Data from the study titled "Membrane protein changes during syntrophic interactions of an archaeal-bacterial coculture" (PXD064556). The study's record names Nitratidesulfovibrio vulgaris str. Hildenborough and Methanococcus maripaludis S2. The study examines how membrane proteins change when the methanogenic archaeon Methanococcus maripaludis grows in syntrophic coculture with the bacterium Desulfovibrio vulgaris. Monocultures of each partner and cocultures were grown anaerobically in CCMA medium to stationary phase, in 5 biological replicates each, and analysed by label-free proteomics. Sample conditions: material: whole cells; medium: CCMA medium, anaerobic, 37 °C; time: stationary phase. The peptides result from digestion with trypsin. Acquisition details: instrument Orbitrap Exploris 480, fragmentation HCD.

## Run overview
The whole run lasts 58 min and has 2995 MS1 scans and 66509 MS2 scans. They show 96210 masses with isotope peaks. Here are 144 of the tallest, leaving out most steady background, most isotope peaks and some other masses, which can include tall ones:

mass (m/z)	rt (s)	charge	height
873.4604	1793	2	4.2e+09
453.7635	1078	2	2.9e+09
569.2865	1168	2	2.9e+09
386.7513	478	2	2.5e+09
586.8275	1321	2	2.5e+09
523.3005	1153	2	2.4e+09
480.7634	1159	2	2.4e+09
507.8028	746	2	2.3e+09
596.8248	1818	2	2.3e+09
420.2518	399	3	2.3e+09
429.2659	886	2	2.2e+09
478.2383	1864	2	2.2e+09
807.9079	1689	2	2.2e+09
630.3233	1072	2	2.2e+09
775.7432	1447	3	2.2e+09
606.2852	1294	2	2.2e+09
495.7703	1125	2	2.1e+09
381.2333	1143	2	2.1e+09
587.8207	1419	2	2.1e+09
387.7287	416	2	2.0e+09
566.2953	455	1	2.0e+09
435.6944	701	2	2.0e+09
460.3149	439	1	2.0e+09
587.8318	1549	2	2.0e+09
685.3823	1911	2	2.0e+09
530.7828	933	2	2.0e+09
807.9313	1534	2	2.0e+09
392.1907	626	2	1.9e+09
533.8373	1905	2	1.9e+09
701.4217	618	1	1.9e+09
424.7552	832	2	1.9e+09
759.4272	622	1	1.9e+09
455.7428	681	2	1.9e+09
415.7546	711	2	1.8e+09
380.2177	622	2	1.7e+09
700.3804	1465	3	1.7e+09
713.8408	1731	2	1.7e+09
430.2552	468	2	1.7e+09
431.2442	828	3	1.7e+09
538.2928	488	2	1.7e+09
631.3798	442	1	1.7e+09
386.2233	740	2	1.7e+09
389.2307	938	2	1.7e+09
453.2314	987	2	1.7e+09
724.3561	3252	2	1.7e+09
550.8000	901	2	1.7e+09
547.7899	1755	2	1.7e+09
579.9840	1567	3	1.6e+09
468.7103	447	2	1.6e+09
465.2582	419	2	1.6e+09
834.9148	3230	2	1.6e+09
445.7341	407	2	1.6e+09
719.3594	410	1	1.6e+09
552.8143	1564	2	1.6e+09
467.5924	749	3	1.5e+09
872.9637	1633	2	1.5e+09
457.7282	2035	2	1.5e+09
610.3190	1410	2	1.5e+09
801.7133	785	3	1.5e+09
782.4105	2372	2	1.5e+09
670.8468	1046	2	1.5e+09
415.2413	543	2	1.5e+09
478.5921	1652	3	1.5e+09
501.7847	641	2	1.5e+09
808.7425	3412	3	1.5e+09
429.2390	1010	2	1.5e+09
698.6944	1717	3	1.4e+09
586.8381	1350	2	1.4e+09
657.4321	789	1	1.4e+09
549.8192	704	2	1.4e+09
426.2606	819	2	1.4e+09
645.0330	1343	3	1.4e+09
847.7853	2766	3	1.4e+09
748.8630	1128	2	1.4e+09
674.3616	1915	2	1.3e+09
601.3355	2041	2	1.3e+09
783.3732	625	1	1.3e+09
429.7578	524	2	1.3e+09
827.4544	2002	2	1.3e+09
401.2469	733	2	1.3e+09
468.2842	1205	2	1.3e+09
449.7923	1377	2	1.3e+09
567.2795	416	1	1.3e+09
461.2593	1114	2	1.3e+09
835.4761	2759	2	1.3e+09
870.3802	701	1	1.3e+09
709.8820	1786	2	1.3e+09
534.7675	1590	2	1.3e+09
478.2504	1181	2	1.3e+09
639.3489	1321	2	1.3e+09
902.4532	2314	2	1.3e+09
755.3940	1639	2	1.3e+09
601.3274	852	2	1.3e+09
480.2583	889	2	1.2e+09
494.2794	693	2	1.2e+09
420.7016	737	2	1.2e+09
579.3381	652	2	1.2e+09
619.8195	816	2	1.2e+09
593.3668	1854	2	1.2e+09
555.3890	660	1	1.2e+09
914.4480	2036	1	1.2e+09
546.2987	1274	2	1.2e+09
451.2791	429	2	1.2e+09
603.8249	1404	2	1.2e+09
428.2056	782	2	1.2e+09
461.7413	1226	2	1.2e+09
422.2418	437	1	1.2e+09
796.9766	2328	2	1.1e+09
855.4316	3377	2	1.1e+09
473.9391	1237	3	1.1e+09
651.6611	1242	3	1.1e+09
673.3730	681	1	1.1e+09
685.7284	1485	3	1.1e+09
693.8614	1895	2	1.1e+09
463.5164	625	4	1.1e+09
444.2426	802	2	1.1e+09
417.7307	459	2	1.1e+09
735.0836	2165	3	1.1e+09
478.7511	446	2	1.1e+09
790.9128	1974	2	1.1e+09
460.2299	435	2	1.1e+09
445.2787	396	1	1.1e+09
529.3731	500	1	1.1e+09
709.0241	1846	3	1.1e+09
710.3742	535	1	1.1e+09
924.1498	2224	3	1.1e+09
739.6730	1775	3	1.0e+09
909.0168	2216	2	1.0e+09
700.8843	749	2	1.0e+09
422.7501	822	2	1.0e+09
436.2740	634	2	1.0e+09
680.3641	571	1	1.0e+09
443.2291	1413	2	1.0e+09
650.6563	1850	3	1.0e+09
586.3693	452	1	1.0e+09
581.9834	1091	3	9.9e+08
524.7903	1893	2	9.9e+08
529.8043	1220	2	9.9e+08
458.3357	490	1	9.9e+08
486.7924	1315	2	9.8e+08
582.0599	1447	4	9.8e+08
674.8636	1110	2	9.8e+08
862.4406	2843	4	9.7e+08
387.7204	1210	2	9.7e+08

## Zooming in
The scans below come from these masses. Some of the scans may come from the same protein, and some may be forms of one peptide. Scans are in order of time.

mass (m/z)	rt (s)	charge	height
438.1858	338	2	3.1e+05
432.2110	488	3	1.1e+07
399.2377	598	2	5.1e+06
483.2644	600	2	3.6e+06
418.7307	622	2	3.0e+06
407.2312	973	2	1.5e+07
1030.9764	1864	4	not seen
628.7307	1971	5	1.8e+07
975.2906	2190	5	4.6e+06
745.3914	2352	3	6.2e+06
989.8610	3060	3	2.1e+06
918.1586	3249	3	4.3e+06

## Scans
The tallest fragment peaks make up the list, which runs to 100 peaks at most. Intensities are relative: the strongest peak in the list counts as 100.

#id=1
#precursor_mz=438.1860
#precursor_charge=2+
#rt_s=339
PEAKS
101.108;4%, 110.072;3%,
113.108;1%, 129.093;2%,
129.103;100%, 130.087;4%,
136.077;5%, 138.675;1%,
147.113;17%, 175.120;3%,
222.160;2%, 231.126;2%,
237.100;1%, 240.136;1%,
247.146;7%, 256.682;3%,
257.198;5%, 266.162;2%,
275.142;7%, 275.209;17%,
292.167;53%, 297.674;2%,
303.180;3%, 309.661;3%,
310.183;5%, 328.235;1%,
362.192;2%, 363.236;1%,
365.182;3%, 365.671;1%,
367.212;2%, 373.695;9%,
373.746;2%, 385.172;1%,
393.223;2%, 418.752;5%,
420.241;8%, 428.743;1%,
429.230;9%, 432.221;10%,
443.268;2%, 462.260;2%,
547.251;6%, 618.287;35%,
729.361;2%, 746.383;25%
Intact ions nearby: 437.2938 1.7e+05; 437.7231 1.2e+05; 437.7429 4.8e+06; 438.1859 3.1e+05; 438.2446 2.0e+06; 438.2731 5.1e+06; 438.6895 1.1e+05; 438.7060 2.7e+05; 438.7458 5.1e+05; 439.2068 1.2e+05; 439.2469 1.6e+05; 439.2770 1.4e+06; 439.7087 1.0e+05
Peak annotations: none
Best match: unassigned

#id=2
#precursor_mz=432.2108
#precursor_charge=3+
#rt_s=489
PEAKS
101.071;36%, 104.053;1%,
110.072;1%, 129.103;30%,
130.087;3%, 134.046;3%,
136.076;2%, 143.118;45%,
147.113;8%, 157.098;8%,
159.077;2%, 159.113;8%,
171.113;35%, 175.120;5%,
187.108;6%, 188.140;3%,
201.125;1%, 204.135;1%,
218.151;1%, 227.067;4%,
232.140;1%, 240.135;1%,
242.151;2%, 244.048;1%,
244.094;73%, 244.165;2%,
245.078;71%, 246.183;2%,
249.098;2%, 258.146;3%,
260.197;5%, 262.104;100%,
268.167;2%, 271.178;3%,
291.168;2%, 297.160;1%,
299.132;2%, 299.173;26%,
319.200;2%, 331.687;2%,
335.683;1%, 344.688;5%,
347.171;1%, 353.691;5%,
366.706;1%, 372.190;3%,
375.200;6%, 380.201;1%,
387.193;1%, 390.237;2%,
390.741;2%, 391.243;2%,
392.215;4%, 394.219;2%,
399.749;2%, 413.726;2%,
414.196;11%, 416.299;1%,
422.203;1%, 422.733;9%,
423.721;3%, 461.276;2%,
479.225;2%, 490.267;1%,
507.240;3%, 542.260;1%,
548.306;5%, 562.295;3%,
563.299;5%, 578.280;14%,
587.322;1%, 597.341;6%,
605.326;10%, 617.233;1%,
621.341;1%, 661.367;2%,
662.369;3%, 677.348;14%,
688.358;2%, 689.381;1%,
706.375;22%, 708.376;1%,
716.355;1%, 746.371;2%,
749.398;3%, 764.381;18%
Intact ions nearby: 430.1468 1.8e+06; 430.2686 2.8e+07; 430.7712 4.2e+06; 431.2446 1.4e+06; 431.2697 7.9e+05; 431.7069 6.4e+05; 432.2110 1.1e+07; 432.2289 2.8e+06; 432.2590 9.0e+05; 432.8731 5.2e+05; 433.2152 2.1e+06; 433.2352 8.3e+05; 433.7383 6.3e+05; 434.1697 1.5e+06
Peak annotations: none
Best match: no confident match
Seems to contain ions of: VSVADTSGK [z=2] - 147.113 -> y1; 187.108 -> b2; 204.135 -> y2; 291.168 -> y3; 392.215 -> y4; 507.240 -> y5; 578.280 -> y6; 677.348 -> y7; 764.381 -> y8

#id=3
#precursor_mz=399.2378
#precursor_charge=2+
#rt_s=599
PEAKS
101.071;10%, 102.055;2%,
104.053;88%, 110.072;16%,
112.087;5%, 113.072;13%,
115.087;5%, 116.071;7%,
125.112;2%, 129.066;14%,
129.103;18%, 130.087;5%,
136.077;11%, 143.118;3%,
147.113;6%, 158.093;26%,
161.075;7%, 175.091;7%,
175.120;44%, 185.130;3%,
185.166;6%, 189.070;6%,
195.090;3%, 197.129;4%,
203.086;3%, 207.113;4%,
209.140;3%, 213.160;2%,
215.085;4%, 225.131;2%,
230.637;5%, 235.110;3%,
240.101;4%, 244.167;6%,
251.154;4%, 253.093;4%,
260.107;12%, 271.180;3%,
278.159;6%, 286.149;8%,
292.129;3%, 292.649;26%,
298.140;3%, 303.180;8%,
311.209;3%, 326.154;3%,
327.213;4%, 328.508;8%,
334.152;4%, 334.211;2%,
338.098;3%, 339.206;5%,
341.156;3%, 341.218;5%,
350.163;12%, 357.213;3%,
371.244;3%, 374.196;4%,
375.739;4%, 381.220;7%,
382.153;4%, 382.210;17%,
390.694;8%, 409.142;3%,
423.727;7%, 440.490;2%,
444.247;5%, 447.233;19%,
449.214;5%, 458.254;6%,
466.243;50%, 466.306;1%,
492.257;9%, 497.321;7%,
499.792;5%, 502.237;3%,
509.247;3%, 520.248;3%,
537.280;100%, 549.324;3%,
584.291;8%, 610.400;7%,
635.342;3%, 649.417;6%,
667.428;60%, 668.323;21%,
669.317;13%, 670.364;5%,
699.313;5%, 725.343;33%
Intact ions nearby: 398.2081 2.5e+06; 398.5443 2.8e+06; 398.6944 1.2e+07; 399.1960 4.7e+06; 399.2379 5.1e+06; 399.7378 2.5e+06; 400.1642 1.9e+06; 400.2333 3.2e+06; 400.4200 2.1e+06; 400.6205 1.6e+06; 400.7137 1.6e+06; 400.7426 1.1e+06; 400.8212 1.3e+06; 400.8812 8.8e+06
Peak annotations: none
Best match: no peptide assigned
Seems to contain ions of: AGMAYQR [z=2] - 129.066 -> b2; 175.120 -> y1; 260.107 -> b3; 303.180 -> y2; 466.243 -> y3; 537.280 -> y4; 668.323 -> y5; 725.343 -> y6

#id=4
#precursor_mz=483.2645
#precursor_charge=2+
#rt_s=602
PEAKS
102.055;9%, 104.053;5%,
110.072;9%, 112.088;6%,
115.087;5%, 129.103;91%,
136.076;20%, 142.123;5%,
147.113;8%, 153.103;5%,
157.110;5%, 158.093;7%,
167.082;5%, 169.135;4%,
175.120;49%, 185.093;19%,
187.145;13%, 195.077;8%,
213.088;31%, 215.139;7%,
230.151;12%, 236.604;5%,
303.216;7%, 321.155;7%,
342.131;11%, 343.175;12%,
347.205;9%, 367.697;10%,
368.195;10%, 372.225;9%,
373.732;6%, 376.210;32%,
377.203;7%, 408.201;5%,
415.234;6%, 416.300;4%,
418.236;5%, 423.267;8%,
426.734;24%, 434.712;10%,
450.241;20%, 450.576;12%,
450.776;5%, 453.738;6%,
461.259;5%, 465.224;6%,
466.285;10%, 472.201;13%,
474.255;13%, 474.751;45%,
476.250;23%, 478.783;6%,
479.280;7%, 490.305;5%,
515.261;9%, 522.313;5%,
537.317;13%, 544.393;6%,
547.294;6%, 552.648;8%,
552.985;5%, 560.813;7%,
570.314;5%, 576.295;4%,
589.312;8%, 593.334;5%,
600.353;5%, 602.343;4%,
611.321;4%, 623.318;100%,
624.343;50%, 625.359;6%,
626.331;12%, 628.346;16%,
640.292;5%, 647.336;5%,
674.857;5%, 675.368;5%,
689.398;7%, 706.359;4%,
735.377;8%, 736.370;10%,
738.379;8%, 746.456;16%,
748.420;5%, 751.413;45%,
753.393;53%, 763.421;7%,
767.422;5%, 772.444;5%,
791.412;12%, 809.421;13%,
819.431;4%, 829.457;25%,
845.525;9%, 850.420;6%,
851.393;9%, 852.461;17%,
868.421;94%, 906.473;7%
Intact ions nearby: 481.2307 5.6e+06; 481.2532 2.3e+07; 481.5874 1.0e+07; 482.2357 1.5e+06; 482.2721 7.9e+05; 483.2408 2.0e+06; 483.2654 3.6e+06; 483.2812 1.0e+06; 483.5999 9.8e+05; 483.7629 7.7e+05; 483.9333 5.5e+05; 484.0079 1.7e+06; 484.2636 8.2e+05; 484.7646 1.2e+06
Peak annotations: 112.088 -> imm R-NH3; 136.076 -> imm Y; 157.110 -> y1-H2O; 158.093 -> y1-NH3; 175.120 -> y1; 321.155 -> y2-NH3; 343.175 -> b3; 474.255 -> parent-H2O²⁺; 474.751 -> parent-NH3²⁺; 515.261 -> b5; 522.313 -> y4; 600.353 -> a6; 611.321 -> b6-NH3; 628.346 -> b6; 738.379 -> y6; 791.412 -> b7; 809.421 -> y7
Best match: RADTALYR
ID confidence: confident
Next best: none
Source protein: diguanylate cyclase (DVU_2570, Q728N3, Nitratidesulfovibrio vulgaris)
Likely also present: EM[Oxidation]GRPAAETQVSDKIKR [z=4] - 303.216 -> y2; 416.300 -> y3; 544.393 -> y4; 746.456 -> y6; 845.525 -> y7

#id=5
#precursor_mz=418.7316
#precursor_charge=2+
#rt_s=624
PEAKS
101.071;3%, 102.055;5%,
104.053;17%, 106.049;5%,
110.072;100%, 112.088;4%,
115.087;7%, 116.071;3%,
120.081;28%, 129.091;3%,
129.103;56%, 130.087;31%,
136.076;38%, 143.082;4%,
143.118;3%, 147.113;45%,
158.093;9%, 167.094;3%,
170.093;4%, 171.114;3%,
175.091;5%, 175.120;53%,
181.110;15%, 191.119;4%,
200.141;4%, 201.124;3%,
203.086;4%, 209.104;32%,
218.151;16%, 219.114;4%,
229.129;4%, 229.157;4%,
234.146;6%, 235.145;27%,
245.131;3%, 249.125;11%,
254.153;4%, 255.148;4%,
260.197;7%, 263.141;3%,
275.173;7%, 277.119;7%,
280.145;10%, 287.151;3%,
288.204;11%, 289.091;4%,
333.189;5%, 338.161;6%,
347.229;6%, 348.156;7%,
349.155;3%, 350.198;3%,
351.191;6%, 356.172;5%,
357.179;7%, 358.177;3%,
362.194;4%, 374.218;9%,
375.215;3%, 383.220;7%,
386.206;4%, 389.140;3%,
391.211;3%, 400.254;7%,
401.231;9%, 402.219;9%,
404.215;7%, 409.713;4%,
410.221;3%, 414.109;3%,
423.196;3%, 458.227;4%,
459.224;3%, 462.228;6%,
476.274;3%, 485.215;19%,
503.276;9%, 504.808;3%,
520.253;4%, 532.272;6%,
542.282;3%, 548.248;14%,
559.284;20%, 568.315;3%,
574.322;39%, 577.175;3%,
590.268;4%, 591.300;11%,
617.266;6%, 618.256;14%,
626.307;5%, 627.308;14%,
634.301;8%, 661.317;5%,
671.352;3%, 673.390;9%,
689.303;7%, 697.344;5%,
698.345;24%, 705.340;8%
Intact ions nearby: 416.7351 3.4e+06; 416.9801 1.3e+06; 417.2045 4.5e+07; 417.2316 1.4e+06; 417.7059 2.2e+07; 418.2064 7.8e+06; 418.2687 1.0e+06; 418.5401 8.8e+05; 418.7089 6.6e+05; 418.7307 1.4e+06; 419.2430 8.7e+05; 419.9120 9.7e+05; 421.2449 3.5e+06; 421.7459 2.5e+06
Peak annotations: 102.055 -> imm E; 129.103 -> y1-H2O; 130.087 -> y1-NH3; 136.076 -> imm Y; 147.113 -> y1; 200.141 -> y2-H2O; 201.124 -> y2-NH3; 218.151 -> y2; 235.145 -> a2; 245.131 -> b2-H2O; 263.141 -> b2; 275.173 -> y3; 357.179 -> int. AVEG; 386.206 -> y4-H2O; 404.215 -> y4; 410.221 -> parent-NH3²⁺; 574.322 -> y6; 673.390 -> y7
Best match: YVAVEGAK
ID confidence: confident
Next best: none
Source protein: diguanylate cyclase (DVU_2570, Q728N3, Nitratidesulfovibrio vulgaris)

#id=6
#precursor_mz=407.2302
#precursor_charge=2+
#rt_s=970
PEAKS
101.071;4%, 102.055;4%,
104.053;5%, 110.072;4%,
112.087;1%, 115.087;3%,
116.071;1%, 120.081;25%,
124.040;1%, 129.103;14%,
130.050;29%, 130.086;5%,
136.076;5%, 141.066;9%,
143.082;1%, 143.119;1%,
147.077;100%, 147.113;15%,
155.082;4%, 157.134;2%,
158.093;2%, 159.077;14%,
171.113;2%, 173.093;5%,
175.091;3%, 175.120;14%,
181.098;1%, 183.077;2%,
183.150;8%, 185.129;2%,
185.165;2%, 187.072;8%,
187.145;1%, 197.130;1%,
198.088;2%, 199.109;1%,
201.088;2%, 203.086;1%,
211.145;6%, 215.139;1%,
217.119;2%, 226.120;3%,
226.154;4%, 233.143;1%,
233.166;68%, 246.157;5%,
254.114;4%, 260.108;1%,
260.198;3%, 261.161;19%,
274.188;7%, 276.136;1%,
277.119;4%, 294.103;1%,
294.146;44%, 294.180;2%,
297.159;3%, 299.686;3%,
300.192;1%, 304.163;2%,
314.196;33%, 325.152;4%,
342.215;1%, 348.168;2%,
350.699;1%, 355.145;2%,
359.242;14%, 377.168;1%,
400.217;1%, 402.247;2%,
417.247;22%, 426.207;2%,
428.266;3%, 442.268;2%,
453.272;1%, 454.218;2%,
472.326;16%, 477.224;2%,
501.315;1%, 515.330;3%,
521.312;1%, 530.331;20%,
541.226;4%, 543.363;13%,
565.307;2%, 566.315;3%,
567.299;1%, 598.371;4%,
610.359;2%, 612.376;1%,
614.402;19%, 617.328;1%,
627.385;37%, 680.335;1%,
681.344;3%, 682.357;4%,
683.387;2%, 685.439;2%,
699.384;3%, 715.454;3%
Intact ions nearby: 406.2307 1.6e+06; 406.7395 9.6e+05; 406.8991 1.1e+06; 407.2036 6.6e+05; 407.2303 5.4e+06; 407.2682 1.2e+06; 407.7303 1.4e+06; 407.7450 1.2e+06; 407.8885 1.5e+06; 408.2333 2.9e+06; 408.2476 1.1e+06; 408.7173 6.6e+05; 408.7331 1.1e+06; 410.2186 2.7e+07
Peak annotations: 102.055 -> imm E; 112.087 -> imm R-NH3; 158.093 -> y1-NH3; 159.077 -> a2; 175.120 -> y1; 187.072 -> b2; 304.163 -> y2; 314.196 -> y5²⁺; 400.217 -> y3-NH3; 417.247 -> y3; 453.272 -> int. EPLL; 530.331 -> y4; 610.359 -> y5-NH3; 627.385 -> y5
Best match: GEPLLER
ID confidence: fairly confident
Next best: none
Source protein: RNA methyltransferase, TrmH family (DVU_2737, Q727W7, Nitratidesulfovibrio vulgaris)

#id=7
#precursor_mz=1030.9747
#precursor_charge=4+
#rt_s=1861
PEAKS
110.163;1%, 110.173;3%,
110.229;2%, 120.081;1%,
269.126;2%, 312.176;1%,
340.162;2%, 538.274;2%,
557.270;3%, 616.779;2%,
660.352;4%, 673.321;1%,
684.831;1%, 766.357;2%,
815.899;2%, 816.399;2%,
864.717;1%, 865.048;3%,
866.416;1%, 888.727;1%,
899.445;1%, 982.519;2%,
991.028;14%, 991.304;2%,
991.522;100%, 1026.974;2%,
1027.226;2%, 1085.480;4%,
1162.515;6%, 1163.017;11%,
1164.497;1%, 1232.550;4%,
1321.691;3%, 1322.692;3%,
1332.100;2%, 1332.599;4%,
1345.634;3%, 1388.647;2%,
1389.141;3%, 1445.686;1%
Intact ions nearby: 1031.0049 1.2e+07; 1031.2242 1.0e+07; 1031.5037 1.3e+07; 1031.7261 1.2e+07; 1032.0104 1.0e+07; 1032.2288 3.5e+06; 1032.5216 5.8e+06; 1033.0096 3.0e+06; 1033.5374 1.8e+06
Peak annotations: none
Best match: not identified

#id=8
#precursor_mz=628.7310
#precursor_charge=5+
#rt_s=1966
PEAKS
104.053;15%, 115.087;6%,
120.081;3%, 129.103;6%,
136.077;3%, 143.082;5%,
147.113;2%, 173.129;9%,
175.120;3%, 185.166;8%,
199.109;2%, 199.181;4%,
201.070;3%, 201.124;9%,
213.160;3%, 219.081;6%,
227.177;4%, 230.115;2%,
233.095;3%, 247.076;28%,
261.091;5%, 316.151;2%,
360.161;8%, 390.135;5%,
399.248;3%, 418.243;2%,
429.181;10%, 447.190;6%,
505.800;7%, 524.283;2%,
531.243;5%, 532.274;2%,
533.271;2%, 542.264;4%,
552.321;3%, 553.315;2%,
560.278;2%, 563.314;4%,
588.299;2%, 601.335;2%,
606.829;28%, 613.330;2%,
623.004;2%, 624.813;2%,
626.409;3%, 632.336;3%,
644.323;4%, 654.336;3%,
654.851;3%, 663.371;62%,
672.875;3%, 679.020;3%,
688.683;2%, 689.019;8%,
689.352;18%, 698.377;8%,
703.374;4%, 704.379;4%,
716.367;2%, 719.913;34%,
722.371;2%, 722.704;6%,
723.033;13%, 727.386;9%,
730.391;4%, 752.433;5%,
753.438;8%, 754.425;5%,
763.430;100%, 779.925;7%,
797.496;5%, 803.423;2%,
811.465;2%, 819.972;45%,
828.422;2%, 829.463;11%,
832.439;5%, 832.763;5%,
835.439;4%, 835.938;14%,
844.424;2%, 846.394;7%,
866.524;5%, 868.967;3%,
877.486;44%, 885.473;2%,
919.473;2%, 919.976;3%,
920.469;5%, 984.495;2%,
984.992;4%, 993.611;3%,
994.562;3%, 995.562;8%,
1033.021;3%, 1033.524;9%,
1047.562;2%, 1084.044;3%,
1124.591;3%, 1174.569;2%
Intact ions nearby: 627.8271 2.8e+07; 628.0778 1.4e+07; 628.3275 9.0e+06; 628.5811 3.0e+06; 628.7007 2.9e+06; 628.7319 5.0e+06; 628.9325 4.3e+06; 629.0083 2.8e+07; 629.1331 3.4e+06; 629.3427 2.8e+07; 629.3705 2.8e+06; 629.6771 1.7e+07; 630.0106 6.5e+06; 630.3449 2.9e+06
Peak annotations: none
Best match: none found
Seems to contain ions of: AASITPEFMTRLDEAGIAVDDRK [z=4] - 143.082 -> b2; 147.113 -> y1; 230.115 -> b3; 418.243 -> y3; 533.271 -> y4; 632.336 -> y5; 703.374 -> y6

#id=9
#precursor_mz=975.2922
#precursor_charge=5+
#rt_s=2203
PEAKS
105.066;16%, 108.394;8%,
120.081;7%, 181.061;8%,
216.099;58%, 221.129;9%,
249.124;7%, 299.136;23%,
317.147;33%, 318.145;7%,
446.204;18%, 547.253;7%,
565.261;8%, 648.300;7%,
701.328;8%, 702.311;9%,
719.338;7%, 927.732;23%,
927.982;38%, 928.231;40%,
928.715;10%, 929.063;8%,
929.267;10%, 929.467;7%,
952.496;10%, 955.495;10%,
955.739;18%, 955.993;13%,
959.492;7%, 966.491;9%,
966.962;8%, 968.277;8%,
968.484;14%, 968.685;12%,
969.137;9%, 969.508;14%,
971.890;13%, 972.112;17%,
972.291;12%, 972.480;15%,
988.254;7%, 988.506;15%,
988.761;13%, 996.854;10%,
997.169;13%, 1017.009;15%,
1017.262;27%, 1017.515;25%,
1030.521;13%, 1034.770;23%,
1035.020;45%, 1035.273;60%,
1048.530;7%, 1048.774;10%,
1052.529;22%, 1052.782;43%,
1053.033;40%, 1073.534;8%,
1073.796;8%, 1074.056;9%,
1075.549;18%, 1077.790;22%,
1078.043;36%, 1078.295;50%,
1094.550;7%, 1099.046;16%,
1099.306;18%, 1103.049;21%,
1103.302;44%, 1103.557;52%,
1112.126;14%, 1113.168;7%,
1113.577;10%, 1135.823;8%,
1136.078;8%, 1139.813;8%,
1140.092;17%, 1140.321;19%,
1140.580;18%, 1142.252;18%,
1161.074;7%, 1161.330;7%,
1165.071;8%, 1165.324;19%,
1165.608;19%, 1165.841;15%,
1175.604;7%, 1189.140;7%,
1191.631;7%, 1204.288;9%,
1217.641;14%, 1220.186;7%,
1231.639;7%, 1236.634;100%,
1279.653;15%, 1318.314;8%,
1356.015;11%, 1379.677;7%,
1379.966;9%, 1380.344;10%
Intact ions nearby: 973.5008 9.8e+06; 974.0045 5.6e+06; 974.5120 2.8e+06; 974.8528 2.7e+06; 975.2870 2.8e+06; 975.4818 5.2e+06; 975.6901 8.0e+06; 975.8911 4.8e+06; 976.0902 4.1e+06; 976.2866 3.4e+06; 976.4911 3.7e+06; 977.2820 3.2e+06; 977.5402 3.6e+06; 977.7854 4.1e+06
Peak annotations: none
Best match: no confident match

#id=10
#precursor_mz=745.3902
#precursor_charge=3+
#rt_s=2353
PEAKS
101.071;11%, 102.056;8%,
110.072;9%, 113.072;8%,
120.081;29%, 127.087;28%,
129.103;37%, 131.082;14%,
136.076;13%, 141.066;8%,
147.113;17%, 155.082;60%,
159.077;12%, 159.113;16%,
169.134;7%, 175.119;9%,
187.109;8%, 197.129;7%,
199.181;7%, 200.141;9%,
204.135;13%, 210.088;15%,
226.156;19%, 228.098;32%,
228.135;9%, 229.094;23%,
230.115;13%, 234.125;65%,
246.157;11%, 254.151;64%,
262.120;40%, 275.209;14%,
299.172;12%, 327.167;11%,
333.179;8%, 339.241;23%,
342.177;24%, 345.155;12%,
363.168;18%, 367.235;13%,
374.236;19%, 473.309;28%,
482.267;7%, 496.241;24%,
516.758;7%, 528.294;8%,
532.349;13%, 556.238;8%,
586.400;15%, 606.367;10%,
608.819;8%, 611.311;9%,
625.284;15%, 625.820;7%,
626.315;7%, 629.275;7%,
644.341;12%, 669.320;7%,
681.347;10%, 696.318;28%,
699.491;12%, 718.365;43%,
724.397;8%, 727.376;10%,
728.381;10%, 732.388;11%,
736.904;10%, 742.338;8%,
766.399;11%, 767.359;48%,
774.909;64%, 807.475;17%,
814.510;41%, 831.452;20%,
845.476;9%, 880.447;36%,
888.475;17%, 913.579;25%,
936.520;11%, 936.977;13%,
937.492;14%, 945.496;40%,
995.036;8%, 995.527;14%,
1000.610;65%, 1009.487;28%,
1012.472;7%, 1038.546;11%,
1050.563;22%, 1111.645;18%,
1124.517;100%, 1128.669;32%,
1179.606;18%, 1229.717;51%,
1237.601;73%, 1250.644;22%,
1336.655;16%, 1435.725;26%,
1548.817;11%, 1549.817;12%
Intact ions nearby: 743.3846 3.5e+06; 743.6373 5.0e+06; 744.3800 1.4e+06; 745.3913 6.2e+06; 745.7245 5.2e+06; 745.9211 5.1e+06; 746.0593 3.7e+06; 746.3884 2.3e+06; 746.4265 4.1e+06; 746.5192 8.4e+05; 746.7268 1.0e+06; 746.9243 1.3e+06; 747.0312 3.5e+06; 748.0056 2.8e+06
Peak annotations: 101.071 -> imm Q; 102.056 -> imm E; 120.081 -> imm F; 129.103 -> y1-H2O; 131.082 -> a2; 141.066 -> b2-H2O; 147.113 -> y1; 159.077 -> b2; 228.098 -> b3-H2O; 275.209 -> y2; 299.172 -> int. LGQ; 327.167 -> b4-H2O; 342.177 -> int. NNI; 532.349 -> y5; 556.238 -> b6-NH3; 625.820 -> y11²⁺; 669.320 -> b7-NH3; 681.347 -> y12-NH3²⁺; 718.365 -> y13²⁺; 766.399 -> y14-NH3²⁺; 774.909 -> y14²⁺; 807.475 -> y7; 831.452 -> y15²⁺; 888.475 -> y16²⁺; 936.520 -> y8; 936.977 -> y17-NH3²⁺; 945.496 -> y17²⁺; 995.036 -> y18²⁺; 1038.546 -> y19²⁺; 1050.563 -> y9; 1179.606 -> y10; 1250.644 -> y11; 1435.725 -> y13; 1548.817 -> y14; 1549.817 -> y14 iso1
Best match: GTSVNNILGQAENEFQSAVKK
ID confidence: confident
Next best: none
Source protein: Basal-body rod modification protein FlgD (flgD, Q72C40, Nitratidesulfovibrio vulgaris)
Likely also present: NFTQSVDLIVNLK [z=2] - 262.120 -> b2; 363.168 -> b3; 473.309 -> y4; 586.400 -> y5; 814.510 -> y7; 913.579 -> y8; 1000.610 -> y9; 1128.669 -> y10; 1229.717 -> y11

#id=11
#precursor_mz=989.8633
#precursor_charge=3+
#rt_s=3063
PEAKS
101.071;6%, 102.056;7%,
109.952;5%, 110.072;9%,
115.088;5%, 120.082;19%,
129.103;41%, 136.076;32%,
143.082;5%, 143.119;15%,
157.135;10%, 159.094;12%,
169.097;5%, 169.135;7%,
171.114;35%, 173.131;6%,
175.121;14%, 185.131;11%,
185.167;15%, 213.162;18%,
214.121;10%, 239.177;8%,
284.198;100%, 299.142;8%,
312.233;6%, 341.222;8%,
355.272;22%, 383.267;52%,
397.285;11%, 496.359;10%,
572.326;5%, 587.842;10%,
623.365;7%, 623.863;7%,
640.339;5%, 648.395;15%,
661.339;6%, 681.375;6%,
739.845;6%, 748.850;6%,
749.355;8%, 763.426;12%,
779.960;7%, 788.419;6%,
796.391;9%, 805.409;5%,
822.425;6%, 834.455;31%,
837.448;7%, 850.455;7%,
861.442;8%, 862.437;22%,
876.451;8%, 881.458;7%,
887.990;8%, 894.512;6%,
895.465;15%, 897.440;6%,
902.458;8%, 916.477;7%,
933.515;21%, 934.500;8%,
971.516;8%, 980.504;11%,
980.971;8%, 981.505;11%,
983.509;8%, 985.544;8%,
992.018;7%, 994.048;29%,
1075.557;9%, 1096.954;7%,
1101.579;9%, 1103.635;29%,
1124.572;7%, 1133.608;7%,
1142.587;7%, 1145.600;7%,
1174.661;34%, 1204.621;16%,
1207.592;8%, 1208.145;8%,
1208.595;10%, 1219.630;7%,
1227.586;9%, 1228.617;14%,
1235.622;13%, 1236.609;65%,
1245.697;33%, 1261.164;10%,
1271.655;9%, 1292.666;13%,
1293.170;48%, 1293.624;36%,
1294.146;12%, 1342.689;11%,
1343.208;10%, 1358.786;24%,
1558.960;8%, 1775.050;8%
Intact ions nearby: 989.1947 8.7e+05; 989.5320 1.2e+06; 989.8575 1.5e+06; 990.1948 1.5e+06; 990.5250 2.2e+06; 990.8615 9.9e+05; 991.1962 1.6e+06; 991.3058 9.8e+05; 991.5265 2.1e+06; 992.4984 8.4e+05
Peak annotations: none
Best match: no confident match

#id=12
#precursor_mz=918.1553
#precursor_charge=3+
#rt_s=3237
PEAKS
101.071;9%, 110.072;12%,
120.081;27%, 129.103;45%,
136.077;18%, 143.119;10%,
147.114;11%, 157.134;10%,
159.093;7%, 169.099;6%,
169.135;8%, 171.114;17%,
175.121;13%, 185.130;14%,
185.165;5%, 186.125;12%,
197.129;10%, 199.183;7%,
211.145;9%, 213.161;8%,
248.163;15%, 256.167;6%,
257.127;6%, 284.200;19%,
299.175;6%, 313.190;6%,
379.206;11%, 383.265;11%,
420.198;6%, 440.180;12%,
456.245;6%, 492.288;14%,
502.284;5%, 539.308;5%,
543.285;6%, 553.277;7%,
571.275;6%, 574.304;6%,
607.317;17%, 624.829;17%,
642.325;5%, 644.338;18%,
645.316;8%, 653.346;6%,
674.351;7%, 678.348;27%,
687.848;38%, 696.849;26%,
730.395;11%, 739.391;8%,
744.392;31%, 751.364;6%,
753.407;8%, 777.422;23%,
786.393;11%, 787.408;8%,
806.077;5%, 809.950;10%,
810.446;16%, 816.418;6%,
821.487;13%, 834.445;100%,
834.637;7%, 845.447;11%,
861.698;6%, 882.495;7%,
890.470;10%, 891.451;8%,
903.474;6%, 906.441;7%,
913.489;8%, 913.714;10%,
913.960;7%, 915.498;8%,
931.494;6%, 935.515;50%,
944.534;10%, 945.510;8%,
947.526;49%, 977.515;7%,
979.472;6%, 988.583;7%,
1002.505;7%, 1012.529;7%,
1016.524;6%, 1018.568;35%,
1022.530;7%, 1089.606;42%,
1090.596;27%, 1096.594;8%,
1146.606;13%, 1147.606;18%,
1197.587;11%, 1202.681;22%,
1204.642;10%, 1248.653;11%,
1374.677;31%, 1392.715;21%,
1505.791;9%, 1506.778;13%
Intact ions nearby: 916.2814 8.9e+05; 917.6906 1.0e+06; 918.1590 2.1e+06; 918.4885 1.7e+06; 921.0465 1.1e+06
Peak annotations: none
Best match: none found

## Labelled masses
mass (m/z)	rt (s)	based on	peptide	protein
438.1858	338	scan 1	no label	-
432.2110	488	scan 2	no label	-
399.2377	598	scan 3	no label	-
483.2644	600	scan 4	RADTALYR	diguanylate cyclase (Q728N3)
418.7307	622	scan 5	YVAVEGAK	diguanylate cyclase (Q728N3)
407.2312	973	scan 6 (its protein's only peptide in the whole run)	GEPLLER	RNA methyltransferase, TrmH family (Q727W7) (rests on one peptide)
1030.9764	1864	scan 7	no label	-
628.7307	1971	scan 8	no label	-
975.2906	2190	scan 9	no label	-
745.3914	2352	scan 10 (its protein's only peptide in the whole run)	GTSVNNILGQAENEFQSAVKK	flgD (rests on one peptide)
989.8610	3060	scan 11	no label	-
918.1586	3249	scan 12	no label	-

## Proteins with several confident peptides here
- Scans 4 and 5: 2 peptides of diguanylate cyclase (DVU_2570, Q728N3, Nitratidesulfovibrio vulgaris). These scans cover residues 369-376 and 501-508 of its 550 residues.